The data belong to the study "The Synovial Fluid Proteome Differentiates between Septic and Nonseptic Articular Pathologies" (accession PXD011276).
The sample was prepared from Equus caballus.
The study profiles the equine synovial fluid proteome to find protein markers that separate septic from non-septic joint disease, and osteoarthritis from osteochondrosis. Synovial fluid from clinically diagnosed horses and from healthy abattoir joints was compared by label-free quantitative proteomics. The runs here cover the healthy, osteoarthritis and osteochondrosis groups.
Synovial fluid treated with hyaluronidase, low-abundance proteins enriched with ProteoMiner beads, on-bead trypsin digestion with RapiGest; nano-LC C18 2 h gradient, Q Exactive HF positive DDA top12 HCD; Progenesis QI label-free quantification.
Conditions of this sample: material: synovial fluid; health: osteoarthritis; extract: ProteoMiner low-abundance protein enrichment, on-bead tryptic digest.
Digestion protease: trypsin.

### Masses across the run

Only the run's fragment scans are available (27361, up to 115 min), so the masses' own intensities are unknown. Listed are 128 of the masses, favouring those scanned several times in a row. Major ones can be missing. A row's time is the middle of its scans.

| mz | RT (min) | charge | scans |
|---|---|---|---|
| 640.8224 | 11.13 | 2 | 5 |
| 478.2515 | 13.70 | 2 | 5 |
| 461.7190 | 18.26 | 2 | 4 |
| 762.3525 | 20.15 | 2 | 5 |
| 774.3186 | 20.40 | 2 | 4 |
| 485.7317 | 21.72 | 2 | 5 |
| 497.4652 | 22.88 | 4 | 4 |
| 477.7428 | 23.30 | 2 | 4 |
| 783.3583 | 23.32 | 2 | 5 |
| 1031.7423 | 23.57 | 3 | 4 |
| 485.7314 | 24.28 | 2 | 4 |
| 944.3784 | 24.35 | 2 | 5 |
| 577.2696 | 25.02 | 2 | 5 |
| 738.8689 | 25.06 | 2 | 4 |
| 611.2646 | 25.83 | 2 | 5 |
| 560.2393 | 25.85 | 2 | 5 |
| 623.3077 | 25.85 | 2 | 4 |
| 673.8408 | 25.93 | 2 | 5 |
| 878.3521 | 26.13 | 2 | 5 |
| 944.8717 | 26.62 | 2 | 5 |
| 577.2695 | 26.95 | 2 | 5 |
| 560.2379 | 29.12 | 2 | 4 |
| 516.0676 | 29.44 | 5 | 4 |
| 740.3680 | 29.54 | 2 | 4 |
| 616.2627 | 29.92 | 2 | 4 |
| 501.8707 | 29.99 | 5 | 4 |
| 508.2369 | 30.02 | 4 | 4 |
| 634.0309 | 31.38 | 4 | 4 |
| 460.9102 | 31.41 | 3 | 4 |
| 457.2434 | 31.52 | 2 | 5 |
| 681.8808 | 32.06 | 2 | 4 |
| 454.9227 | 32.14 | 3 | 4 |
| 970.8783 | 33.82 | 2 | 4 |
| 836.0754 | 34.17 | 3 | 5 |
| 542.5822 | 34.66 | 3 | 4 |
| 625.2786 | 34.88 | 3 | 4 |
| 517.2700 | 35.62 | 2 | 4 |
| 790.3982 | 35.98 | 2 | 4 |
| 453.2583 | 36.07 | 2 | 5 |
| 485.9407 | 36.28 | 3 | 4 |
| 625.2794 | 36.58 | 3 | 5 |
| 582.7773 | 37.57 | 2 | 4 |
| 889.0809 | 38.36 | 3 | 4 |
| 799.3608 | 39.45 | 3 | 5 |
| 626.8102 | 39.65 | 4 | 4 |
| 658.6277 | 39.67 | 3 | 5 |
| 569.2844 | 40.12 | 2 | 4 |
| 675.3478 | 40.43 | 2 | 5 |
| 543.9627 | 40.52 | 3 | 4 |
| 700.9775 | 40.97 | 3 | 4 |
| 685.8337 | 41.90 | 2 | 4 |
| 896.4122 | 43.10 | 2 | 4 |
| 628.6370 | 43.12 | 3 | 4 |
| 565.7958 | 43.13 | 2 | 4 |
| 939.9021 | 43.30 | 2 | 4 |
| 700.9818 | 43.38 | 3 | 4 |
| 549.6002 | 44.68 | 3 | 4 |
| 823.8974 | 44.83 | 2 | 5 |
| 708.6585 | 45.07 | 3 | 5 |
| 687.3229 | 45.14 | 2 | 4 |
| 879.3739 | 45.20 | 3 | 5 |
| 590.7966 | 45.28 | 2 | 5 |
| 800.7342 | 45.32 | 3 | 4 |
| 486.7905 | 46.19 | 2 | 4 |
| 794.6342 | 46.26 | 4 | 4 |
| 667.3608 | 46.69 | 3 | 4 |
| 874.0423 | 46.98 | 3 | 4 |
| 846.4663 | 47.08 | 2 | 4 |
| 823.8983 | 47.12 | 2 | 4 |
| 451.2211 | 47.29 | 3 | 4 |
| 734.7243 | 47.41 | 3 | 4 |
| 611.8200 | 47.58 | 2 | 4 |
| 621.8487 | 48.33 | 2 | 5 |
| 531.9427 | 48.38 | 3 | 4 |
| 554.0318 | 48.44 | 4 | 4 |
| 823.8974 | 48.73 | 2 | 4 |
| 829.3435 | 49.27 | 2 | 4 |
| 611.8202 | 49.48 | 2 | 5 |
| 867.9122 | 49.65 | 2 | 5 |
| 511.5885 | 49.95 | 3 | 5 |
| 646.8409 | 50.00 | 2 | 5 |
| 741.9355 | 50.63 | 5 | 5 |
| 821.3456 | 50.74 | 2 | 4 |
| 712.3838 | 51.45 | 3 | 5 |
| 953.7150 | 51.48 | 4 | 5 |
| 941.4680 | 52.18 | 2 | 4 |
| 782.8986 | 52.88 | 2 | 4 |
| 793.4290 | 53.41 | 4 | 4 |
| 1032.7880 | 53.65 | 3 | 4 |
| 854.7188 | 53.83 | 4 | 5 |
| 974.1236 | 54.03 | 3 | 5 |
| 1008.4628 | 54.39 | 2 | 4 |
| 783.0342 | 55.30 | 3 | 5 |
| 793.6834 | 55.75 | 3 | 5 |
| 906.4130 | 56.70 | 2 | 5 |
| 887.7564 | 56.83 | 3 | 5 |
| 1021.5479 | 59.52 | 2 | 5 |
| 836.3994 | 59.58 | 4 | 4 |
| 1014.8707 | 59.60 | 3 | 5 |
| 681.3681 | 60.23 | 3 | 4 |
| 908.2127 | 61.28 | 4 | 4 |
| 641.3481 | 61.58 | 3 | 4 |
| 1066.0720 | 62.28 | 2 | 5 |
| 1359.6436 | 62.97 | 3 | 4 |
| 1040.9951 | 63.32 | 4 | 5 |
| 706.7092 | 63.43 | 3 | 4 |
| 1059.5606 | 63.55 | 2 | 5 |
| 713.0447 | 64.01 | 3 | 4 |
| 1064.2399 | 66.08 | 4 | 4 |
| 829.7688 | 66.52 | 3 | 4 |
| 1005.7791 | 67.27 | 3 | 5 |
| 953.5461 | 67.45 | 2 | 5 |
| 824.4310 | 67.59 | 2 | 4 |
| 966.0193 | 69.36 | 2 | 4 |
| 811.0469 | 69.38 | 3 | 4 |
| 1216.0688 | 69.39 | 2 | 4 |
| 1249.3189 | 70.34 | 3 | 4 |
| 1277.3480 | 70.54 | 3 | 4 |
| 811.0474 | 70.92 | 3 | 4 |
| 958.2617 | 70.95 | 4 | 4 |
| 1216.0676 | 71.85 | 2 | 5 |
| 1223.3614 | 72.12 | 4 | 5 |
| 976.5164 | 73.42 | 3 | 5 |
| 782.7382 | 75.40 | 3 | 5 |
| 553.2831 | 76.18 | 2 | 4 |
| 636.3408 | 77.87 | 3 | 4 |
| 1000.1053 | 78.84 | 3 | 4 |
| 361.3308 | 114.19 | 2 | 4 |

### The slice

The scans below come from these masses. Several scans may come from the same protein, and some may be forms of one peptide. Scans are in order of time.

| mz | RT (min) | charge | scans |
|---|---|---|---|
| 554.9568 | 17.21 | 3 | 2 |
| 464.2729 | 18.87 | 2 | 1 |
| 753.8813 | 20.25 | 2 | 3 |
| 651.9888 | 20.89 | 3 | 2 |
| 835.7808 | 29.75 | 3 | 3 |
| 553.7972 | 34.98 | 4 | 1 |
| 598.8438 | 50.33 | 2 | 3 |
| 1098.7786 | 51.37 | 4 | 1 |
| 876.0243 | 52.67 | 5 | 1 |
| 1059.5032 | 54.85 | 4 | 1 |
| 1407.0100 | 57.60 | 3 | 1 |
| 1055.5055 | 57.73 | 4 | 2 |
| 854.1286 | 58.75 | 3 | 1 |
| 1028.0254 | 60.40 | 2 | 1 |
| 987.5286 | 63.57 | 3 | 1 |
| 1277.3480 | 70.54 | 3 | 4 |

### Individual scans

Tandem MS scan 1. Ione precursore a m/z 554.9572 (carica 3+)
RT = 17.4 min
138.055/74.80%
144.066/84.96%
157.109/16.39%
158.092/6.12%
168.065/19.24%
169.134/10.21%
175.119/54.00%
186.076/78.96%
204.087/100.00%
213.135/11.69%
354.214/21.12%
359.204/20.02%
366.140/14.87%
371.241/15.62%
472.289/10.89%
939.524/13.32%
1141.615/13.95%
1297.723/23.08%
Peak labels: y1 +R at 175.119 | y3 +PV at 371.241 | y4 +T at 472.289 | y9 at 939.524 | y11 +TT at 1141.615 | b3 +RTT at 359.204 | y1-H2O at 157.109 | y1-NH3 at 158.092 | y3-NH3 at 354.214 | ox HexNAc fragment at 138.055 | ox HexNAc fragment at 144.066 | ox HexNAc-2H2O at 168.065 | ox HexNAc-H2O at 186.076 | ox HexNAc at 204.087 | ox HexHexNAc at 366.140 | Y0 at 1297.723
Leading candidate: RTTPPTTATPVR + O-linked sugar of composition HexNAc1Hex1 (+365.132 Da) (site open)
Estimated probability: 0.90
Source protein: Fibronectin (FN1, Q28377)

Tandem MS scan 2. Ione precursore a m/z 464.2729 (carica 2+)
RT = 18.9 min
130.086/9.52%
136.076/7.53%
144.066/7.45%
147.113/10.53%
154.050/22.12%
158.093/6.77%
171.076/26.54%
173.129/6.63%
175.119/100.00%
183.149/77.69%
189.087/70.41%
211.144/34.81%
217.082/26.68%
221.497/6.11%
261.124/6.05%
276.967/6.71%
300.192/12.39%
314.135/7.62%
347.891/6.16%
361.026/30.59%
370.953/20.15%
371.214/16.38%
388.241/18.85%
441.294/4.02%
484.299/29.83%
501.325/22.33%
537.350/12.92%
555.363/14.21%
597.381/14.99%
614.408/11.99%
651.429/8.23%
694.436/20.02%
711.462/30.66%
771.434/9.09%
Peak labels: y1 +R at 175.119 | y3 +GR at 388.241 | y4 +I at 501.325 | y5 +L at 614.408 | y6 +P at 711.462 | b2 +SE at 217.082 | b3 +P at 314.135 | y1-NH3 at 158.093 | y3-NH3 at 371.214 | y4-NH3 at 484.299 | y5-NH3 at 597.381 | y6-NH3 at 694.436 | a2 at 189.087 | int. PL-CO at 183.149 | int. PL at 211.144 | int. PLIGR at 537.350
Leading candidate: SEPLIGRR
Estimated probability: 0.99
Source protein: Fibronectin (FN1, Q28377)

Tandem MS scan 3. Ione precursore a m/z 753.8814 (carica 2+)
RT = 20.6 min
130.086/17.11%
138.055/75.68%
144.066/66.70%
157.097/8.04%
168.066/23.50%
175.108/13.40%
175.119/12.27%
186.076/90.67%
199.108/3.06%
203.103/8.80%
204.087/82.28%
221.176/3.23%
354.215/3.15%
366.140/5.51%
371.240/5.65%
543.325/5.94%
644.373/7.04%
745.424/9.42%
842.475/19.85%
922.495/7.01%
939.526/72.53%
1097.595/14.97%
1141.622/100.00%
Peak labels: y1 +R at 175.119 | y3 +PV at 371.240 | y5 +AT at 543.325 | y6 +T at 644.373 | y7 +T at 745.424 | y8 +P at 842.475 | y9 +P at 939.526 | b2 +TT at 203.103 | y3-NH3 at 354.215 | y9-NH3 at 922.495 | a2 at 175.108 | ox HexNAc fragment at 138.055 | ox HexNAc fragment at 144.066 | ox HexNAc-2H2O at 168.066 | ox HexNAc-H2O at 186.076 | ox HexNAc at 204.087 | ox HexHexNAc at 366.140 | Y0 at 1141.622 | int. TP at 199.108
Leading candidate: TTPPTTATPVR with O-linked sugar of composition HexNAc1Hex1 (+365.132 Da) (unlocalised)
Estimated probability: 0.90
Source protein: Fibronectin (FN1, Q28377)

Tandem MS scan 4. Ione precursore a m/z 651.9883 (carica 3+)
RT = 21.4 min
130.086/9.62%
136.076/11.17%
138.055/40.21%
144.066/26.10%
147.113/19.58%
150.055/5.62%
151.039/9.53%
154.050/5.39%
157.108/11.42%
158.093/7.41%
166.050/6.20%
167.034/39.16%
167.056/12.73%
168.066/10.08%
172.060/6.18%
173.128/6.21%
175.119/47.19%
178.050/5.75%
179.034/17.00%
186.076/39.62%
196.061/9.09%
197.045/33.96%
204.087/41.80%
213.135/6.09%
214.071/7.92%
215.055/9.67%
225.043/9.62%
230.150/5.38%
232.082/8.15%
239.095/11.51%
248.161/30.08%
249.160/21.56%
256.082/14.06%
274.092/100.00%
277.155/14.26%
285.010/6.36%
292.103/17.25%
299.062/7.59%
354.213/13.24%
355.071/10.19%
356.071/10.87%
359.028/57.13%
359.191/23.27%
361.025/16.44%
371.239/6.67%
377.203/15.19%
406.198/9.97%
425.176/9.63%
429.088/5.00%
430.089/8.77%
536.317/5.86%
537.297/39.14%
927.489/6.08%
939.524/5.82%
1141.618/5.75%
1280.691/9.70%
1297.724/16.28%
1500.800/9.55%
Peak labels: y1 +R at 175.119 | y3 +PV at 371.239 | y9 at 939.524 | y11 +TT at 1141.618 | b5 2+ at 277.155 | b9 at 927.489 | y1-H2O at 157.108 | y1-NH3 at 158.093 | y3-NH3 at 354.213 | ox HexNAc fragment at 138.055 | ox HexNAc fragment at 144.066 | ox HexNAc-2H2O at 168.066 | ox HexNAc-H2O at 186.076 | ox HexNAc at 204.087 | ox NeuAc-H2O at 274.092 | ox NeuAc at 292.103 | Y0 at 1297.724 | Y1 at 1500.800
Leading candidate: RTTPPTTATPVR + O-linked sugar of composition HexNAc1Hex1NeuAc1 (+656.228 Da) (site open)
Estimated probability: 0.90
Source protein: Fibronectin (FN1, Q28377)

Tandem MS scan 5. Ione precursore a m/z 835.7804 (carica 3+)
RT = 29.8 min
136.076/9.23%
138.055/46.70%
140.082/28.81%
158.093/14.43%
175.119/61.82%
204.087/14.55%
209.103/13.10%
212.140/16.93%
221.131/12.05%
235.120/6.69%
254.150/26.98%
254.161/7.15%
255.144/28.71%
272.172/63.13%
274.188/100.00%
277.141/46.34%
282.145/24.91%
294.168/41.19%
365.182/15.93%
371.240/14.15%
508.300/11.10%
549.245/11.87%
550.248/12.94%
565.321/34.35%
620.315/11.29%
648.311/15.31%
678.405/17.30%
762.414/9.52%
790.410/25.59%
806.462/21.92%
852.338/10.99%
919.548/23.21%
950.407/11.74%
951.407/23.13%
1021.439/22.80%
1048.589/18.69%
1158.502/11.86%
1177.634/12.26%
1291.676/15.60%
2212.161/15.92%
Peak labels: y1 +R at 175.119 | y2 +P at 272.172 | y3 +V at 371.240 | y4 +H at 508.300 | y5 +G at 565.321 | y6 +I at 678.405 | y7 +Q at 806.462 | y8 +I at 919.548 | y9 +E at 1048.589 | y10 +E at 1177.634 | y11 +N at 1291.676 | y19 at 2212.161 | b2 +HR at 294.168 | y1-NH3 at 158.093 | y2-H2O at 254.161 | y2-NH3 at 255.144 | b2-NH3 at 277.141 | b6-NH3 at 790.410 | immonium Y at 136.076
Leading candidate: HRPRPYPPNVNEEIQIGHVPR
Estimated probability: 0.99
Source protein: Fibronectin (FN1, Q28377)

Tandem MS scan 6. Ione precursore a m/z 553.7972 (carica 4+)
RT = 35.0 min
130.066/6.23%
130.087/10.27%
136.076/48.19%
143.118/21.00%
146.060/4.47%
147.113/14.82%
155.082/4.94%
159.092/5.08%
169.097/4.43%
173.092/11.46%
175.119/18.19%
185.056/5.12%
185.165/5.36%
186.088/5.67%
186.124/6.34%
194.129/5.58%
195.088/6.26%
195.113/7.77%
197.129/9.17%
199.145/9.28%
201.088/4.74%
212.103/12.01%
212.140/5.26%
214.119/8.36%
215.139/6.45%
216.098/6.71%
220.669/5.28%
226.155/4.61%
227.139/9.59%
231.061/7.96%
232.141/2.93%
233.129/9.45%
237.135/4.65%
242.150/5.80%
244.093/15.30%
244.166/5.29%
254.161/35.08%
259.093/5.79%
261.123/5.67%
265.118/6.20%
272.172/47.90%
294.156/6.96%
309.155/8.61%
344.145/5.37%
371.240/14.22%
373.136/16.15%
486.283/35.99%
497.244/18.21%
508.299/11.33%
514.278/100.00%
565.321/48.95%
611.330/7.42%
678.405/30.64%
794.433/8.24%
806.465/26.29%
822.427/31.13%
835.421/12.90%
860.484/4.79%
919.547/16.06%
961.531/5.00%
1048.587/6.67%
Relative to scan 5, the neutral mass is about 293.16 Da lighter. Shared peaks include scan 5's y2, y3, y4, y5, y6, y7, y8 and y9.
Peak labels: y1 +R at 175.119 | y2 +P at 272.172 | y3 +V at 371.240 | y3 2+ at 186.124 | y4 +H at 508.299 | y5 +G at 565.321 | y6 +I at 678.405 | y7 +Q at 806.465 | y8 +I at 919.547 | y9 +E at 1048.587 | b2 +PR at 254.161 | b4 +PY at 514.278 | b5 +P at 611.330 | b7 +PN at 822.427 | b2-NH3 at 237.135 | a4 at 486.283 | a7 at 794.433 | int. GH at 195.088 | int. PP at 195.113 | int. VP at 197.129 | int. PN at 212.103 | int. NV at 214.119 | int. NE-CO at 216.098 | int. PY-CO at 233.129 | int. IQ at 242.150 | int. NE at 244.093 | int. EE at 259.093 | int. PY at 261.123 | int. GHV at 294.156 | int. PPN at 309.155 | int. NEE at 373.136 | immonium Y at 136.076
Leading candidate: PRPYPPNVNEEIQIGHVPR
Estimated probability: 0.99
Source protein: Fibronectin (FN1, Q28377)

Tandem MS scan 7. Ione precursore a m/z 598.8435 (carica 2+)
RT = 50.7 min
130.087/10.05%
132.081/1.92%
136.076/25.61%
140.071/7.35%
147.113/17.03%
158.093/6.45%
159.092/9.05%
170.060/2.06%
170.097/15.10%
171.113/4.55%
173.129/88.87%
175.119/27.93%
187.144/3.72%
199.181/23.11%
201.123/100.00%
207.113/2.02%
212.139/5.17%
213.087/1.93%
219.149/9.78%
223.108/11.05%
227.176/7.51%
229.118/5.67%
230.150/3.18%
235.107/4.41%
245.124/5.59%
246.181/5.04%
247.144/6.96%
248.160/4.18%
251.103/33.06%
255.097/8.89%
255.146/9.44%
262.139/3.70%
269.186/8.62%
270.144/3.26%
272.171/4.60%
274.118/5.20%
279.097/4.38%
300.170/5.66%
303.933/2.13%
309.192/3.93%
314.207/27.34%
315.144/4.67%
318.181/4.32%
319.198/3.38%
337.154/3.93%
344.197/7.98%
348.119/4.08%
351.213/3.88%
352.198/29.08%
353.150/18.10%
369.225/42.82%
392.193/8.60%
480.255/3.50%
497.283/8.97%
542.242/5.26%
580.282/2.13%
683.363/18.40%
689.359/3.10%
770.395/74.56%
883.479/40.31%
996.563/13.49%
Peak labels: y1 +R at 175.119 | y2 +P at 272.171 | y3 +P at 369.225 | y4 +Q at 497.283 | y5 +W at 683.363 | y6 +S at 770.395 | y7 +I at 883.479 | y8 +L at 996.563 | b2 +SL at 201.123 | b3 +L at 314.207 | y1-NH3 at 158.093 | y2-NH3 at 255.146 | y3-H2O at 351.213 | y3-NH3 at 352.198 | y4-NH3 at 480.255 | a2 at 173.129 | int. LL-CO at 199.181 | int. LL at 227.176 | int. SW at 274.118 | int. WQ at 315.144 | immonium W at 159.092
Leading candidate: SLLISWQPPR
Estimated probability: 0.99
Source protein: Fibronectin (FN1, Q28377)

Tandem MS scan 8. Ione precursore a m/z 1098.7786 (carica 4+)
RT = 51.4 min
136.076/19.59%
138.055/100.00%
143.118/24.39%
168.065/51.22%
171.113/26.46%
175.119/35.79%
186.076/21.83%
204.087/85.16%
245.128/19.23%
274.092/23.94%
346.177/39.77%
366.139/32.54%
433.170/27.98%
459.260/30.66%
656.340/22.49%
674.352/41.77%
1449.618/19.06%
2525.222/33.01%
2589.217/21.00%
Peak labels: y1 +R at 175.119 | y23 at 2589.217 | b3 +TPF at 346.177 | b4 +I at 459.260 | b6 +TN at 674.352 | b6-H2O at 656.340 | a2 at 171.113 | int. PGYD at 433.170 | immonium Y at 136.076
Leading candidate: TPFITNPGYDNGNGIQLP[+15.9949]GTSGQQPSVGQQMIFEEHGFRR isolated at M+1
Estimated probability: 0.25
Next best: TPFITNPGYDNGNGIQLPGTSGQQPSVGQQM[+15.9949]IFEEHGFRR isolated at M+1 [0.10]; TPFITNPGYDN[+0.9840]GNGIQLPGTSGQQPSVGQQM[+15.9949]IFEEHGFRR [0.10]; TPFITNPGYDNGN[+0.9840]GIQLPGTSGQQPSVGQQM[+15.9949]IFEEHGFRR [0.05]
Source protein: Fibronectin (FN1, Q28377), if the peptide is right

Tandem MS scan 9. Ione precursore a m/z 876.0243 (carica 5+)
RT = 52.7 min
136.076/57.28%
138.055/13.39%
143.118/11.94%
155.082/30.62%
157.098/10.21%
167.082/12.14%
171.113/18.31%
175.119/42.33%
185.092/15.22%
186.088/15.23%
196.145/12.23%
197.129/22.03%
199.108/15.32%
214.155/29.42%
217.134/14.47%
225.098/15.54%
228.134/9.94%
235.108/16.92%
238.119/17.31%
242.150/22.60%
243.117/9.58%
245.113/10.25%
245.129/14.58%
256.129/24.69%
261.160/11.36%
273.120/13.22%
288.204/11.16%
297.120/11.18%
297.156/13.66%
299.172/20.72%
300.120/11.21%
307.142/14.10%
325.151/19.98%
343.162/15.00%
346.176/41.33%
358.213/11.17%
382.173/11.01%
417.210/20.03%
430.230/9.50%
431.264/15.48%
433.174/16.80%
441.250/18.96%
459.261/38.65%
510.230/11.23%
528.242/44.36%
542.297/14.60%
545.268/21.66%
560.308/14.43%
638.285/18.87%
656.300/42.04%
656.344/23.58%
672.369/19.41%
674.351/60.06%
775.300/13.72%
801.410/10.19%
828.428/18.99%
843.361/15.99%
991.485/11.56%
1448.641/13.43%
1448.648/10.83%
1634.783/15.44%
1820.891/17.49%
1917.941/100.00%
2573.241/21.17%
Peak labels: y1 +R at 175.119 | y5 at 672.369 | y6 +E at 801.410 | y13 at 1634.783 | y15 +SV at 1820.891 | y16 +P at 1917.941 | y23 at 2573.241 | b2 +TP at 199.108 | b3 +F at 346.176 | b4 +I at 459.261 | b5 +T at 560.308 | b6 +N at 674.351 | b8 +PG at 828.428 | b9 +Y at 991.485 | b14 at 1448.641 | b4-H2O at 441.250 | b5-H2O at 542.297 | b6-H2O at 656.344 | a2 at 171.113 | a4 at 431.264 | int. PG at 155.082 | int. VG at 157.098 | int. PS-H2O at 167.082 | int. PS at 185.092 | int. GQ at 186.088 | int. IQ-CO at 214.155 | int. PF-CO at 217.134 | int. PGT-H2O at 238.119 | int. IQ at 242.150 | int. PF at 245.129 | int. PGT at 256.129 | int. FI at 261.160 | int. SGQ at 273.120 | int. GIQ at 299.172 | int. PGTS at 343.162 | int. PFI at 358.213 | int. PGYD at 433.174 | int. PGTSGQ at 528.242 | immonium Y at 136.076
Leading candidate: TPFITNPGYDNGNGIQLPGTSGQQPSVGQQMIFEEHGFRR isolated at M+1
Estimated probability: 0.45
Next best: TPFITNPGYDN[+0.9840]GNGIQLPGTSGQQPSVGQQMIFEEHGFRR [0.20]; TPFITNPGYDNGN[+0.9840]GIQLPGTSGQQPSVGQQMIFEEHGFRR [0.20]; TPFITNPGYDNGNGIQ[+0.9840]LPGTSGQQPSVGQQMIFEEHGFRR [0.05]
Source protein: Fibronectin (FN1, Q28377)

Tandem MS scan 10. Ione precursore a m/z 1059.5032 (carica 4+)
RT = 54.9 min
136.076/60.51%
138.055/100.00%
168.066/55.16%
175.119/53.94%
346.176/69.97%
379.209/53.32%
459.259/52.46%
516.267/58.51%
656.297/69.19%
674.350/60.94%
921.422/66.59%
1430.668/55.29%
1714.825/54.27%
Peak labels: y1 +R at 175.119 | y3 +GF at 379.209 | y4 +H at 516.267 | y7 +FEE at 921.422 | b3 +TPF at 346.176 | b4 +I at 459.259 | b6 +TN at 674.350 | immonium Y at 136.076
Leading candidate: TPFITNPGYDNGNGIQLPGTSGQQPSVGQQM[+15.9949]IFEEHGFR
Estimated probability: 0.55
Source protein: Fibronectin (FN1, Q28377), if the peptide is right

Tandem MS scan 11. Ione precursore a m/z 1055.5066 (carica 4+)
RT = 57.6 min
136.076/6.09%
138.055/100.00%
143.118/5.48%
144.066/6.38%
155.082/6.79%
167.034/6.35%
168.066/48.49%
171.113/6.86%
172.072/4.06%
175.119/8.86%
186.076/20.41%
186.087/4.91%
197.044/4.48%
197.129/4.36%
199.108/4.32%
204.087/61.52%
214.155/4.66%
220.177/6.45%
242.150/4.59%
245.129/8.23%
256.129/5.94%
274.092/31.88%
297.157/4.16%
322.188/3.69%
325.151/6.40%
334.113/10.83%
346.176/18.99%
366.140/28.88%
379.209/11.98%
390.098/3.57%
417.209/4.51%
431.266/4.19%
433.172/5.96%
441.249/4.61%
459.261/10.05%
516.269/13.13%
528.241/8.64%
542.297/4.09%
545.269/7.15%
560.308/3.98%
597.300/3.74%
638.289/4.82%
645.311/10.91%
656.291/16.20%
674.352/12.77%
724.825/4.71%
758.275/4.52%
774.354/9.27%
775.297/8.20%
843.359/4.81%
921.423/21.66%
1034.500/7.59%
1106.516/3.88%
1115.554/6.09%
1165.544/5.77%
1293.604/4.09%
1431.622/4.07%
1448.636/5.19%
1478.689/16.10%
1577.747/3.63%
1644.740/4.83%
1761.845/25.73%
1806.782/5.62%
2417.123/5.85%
Peak labels: y1 +R at 175.119 | y2 +F at 322.188 | y3 +G at 379.209 | y4 +H at 516.269 | y5 +E at 645.311 | y6 +E at 774.354 | y7 +F at 921.423 | y8 +I at 1034.500 | y9 +M at 1165.544 | y10 +Q at 1293.604 | y12 +GQ at 1478.689 | y13 +V at 1577.747 | y15 +PS at 1761.845 | y22 at 2417.123 | b2 +TP at 199.108 | b3 +F at 346.176 | b4 +I at 459.261 | b5 +T at 560.308 | b6 +N at 674.352 | b10 at 1106.516 | b14 at 1448.636 | b4-H2O at 441.249 | b5-H2O at 542.297 | b14-NH3 at 1431.622 | a2 at 171.113 | a4 at 431.266 | int. PGT at 256.129 | int. PGYD at 433.172 | int. PGTSGQ at 528.241 | int. PSVGQQ at 597.300 | immonium Y at 136.076
Leading candidate: TPFITNPGYDNGNGIQLPGTSGQQPSVGQQMIFEEHGFR
Estimated probability: 0.99
Source protein: Fibronectin (FN1, Q28377)

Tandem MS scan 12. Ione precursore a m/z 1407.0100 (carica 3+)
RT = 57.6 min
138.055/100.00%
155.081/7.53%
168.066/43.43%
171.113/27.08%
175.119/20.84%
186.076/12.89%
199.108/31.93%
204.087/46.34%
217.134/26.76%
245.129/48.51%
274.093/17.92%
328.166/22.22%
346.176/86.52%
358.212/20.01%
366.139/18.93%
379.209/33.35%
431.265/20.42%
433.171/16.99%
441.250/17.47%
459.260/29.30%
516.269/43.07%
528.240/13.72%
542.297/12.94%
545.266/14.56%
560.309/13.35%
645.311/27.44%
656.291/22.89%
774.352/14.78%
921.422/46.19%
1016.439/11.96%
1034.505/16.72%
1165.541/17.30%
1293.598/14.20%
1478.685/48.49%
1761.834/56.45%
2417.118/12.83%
Same neutral mass as scan 11, in a different charge state and at about the same time. Recurring here: scan 11's y6, y7, y8, y9, y10, y12, y15 and y22.
Peak labels: y1 +R at 175.119 | y3 +GF at 379.209 | y4 +H at 516.269 | y5 +E at 645.311 | y6 +E at 774.352 | y7 +F at 921.422 | y8 +I at 1034.505 | y9 +M at 1165.541 | y10 +Q at 1293.598 | y12 +GQ at 1478.685 | y15 +PSV at 1761.834 | y22 at 2417.118 | b2 +TP at 199.108 | b3 +F at 346.176 | b4 +I at 459.260 | b5 +T at 560.309 | b3-H2O at 328.166 | b4-H2O at 441.250 | b5-H2O at 542.297 | a2 at 171.113 | a4 at 431.265 | int. PG at 155.081 | int. PF-CO at 217.134 | int. PF at 245.129 | int. PFI at 358.212 | int. PGYD at 433.171 | int. PGTSGQ at 528.240
Leading candidate: TPFITNPGYDNGNGIQLPGTSGQQPSVGQQMIFEEHGFR
Estimated probability: 0.90
Source protein: Fibronectin (FN1, Q28377)

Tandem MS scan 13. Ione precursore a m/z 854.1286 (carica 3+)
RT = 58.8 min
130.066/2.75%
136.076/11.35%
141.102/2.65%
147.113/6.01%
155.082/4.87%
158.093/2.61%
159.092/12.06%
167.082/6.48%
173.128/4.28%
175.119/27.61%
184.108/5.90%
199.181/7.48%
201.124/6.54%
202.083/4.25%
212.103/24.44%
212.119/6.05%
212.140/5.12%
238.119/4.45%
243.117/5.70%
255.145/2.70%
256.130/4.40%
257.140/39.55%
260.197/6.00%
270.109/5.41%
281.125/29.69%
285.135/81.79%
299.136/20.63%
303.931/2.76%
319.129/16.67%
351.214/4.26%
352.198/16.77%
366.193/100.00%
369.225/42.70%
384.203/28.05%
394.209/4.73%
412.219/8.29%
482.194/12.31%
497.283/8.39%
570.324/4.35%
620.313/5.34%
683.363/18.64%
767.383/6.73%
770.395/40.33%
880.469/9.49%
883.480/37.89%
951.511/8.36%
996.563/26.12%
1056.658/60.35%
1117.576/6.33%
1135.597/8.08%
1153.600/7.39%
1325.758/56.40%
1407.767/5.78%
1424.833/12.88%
Against scan 7, the neutral mass is about 1363.69 Da heavier. Recurring here: that scan's y1, y3, y4, y5, y6, y7 and y8.
Peak labels: y1 +R at 175.119 | y3 +PP at 369.225 | y4 +Q at 497.283 | y5 +W at 683.363 | y6 +S at 770.395 | y7 +I at 883.480 | y8 +L at 996.563 | y12 at 1407.767 | b3 +APS at 256.130 | b6 +NLH at 620.313 | b7 +F at 767.383 | b8 +L at 880.469 | b9 +A at 951.511 | b11 +TT at 1153.600 | y1-NH3 at 158.093 | y2-NH3 at 255.145 | y3-H2O at 351.214 | y3-NH3 at 352.198 | b3-H2O at 238.119 | b11-H2O at 1135.597 | a2 at 141.102 | int. PSN-H2O at 281.125 | int. PSN at 299.136 | int. PSNL at 412.219 | immonium W at 159.092
Leading candidate: APSNLHFLATTPNSLLISWQPPR
Estimated probability: 0.99
Source protein: Fibronectin (FN1, Q28377)

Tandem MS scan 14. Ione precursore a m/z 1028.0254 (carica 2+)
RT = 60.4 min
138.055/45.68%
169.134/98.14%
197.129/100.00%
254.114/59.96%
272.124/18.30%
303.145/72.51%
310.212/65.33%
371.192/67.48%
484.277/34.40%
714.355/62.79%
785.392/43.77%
Peak labels: y2 +HF at 303.145 | y6 at 714.355 | y7 +A at 785.392 | b3 +SSP at 272.124 | b4 +V at 371.192 | b5 +I at 484.277 | b3-H2O at 254.114 | int. PV-CO at 169.134 | int. PV at 197.129 | int. PVI at 310.212
Leading candidate: SSPVIIDASTAIDAPSNLHF
Estimated probability: 0.90
Source protein: Fibronectin (FN1, Q28377)

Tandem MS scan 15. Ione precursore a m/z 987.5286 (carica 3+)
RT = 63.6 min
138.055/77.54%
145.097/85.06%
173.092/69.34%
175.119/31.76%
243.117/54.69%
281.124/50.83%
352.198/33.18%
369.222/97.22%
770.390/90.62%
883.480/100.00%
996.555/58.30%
Against scan 13, the neutral mass is about 400.20 Da heavier. The peaks in common include that scan's y1, y3, y6, y7 and y8.
Peak labels: y1 +R at 175.119 | y3 +PP at 369.222 | y6 +SWQ at 770.390 | y7 +I at 883.480 | y8 +L at 996.555 | b2 +TA at 173.092 | y3-NH3 at 352.198 | a2 at 145.097
Leading candidate: TAIDAPSNLHFLATTPNSLLISWQPPR
Estimated probability: 0.60
Source protein: Fibronectin (FN1, Q28377), if the peptide is right

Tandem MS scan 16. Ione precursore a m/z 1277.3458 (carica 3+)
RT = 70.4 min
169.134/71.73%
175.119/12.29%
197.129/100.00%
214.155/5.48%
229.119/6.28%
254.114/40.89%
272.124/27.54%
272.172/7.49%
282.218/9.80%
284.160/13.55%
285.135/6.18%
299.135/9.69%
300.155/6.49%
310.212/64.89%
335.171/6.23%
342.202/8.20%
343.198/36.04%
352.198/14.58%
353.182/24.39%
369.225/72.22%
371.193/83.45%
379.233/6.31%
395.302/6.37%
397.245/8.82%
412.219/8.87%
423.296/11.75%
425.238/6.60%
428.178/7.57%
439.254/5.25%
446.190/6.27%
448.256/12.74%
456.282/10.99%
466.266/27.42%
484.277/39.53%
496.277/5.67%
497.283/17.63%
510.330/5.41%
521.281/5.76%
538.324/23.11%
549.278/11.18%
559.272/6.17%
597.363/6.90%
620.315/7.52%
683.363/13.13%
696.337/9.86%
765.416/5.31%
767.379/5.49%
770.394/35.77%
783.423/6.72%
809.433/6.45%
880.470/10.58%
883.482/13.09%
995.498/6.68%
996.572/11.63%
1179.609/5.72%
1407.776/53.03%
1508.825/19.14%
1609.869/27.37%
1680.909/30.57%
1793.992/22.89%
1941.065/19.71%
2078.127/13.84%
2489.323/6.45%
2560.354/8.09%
Relative to scan 13, this peptide measures about 1269.65 Da heavier. The peaks in common include scan 13's y1, y3, y4, y5, y6, y7, y8 and y12.
Peak labels: y1 +R at 175.119 | y2 +P at 272.172 | y3 +P at 369.225 | y4 +Q at 497.283 | y5 +W at 683.363 | y6 +S at 770.394 | y7 +I at 883.482 | y8 +L at 996.572 | y12 at 1407.776 | y13 +T at 1508.825 | y14 +T at 1609.869 | y15 +A at 1680.909 | y16 +L at 1793.992 | y17 +F at 1941.065 | y18 +H at 2078.127 | y22 at 2489.323 | y23 +A at 2560.354 | b3 +SSP at 272.124 | b4 +V at 371.193 | b5 +I at 484.277 | b6 +I at 597.363 | b8 +DA at 783.423 | y3-NH3 at 352.198 | b3-H2O at 254.114 | b4-H2O at 353.182 | b5-H2O at 466.266 | b8-H2O at 765.416 | a4 at 343.198 | a5 at 456.282 | int. PV-CO at 169.134 | int. PV at 197.129 | int. ID at 229.119 | int. SPV at 284.160 | int. HF at 285.135 | int. PSN at 299.135 | int. IDA at 300.155 | int. PVI at 310.212 | int. IID at 342.202 | int. SPVI at 397.245 | int. PSNL at 412.219 | int. PVII at 423.296 | int. PVIID at 538.324 | int. PSNLH at 549.278
Leading candidate: SSPVIIDASTAIDAPSNLHFLATTPNSLLISWQPPR
Estimated probability: 0.99
Source protein: Fibronectin (FN1, Q28377)

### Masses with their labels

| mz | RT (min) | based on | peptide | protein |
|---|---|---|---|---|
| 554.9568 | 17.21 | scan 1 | RTTPPTTATPVR plus O-linked sugar of composition HexNAc1Hex1 (+365.132 Da), site not determined | FN1 |
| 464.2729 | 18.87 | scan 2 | SEPLIGRR | FN1 |
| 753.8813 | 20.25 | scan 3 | TTPPTTATPVR, carrying O-linked sugar of composition HexNAc1Hex1 (+365.132 Da) at an undetermined site | FN1 |
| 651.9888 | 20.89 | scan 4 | RTTPPTTATPVR + O-linked sugar of composition HexNAc1Hex1NeuAc1 (+656.228 Da) (site open) | FN1 |
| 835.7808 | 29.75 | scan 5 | HRPRPYPPNVNEEIQIGHVPR | FN1 |
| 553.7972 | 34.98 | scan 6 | PRPYPPNVNEEIQIGHVPR | FN1 |
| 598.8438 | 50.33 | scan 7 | SLLISWQPPR | FN1 |
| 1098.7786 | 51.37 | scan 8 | TPFITNPGYDNGNGIQLP[+15.9949]GTSGQQPSVGQQMIFEEHGFRR isolated at M+1 (only a guess) | FN1, if the peptide is right |
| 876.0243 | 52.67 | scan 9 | TPFITNPGYDNGNGIQLPGTSGQQPSVGQQMIFEEHGFRR isolated at M+1 (uncertain) | FN1 |
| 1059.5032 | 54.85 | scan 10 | TPFITNPGYDNGNGIQLPGTSGQQPSVGQQM[+15.9949]IFEEHGFR (uncertain) | FN1, if the peptide is right |
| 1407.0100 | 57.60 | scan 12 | TPFITNPGYDNGNGIQLPGTSGQQPSVGQQMIFEEHGFR | FN1 |
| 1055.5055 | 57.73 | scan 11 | TPFITNPGYDNGNGIQLPGTSGQQPSVGQQMIFEEHGFR | FN1 |
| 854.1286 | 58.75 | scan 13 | APSNLHFLATTPNSLLISWQPPR | FN1 |
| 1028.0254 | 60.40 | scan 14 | SSPVIIDASTAIDAPSNLHF | FN1 |
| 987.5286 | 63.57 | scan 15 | TAIDAPSNLHFLATTPNSLLISWQPPR (uncertain) | FN1, if the peptide is right |
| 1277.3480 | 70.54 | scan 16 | SSPVIIDASTAIDAPSNLHFLATTPNSLLISWQPPR | FN1 |

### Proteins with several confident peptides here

- Scans 1, 2, 3, 4, 5, 6, 7, 9, 11, 12, 13, 14 and 16: 11 peptides of Fibronectin (FN1, Q28377). These scans cover residues 1983-2018, 2073-2080 and 2111-2182 of its 2477 residues. Scans 8, 10 and 15 may belong here too.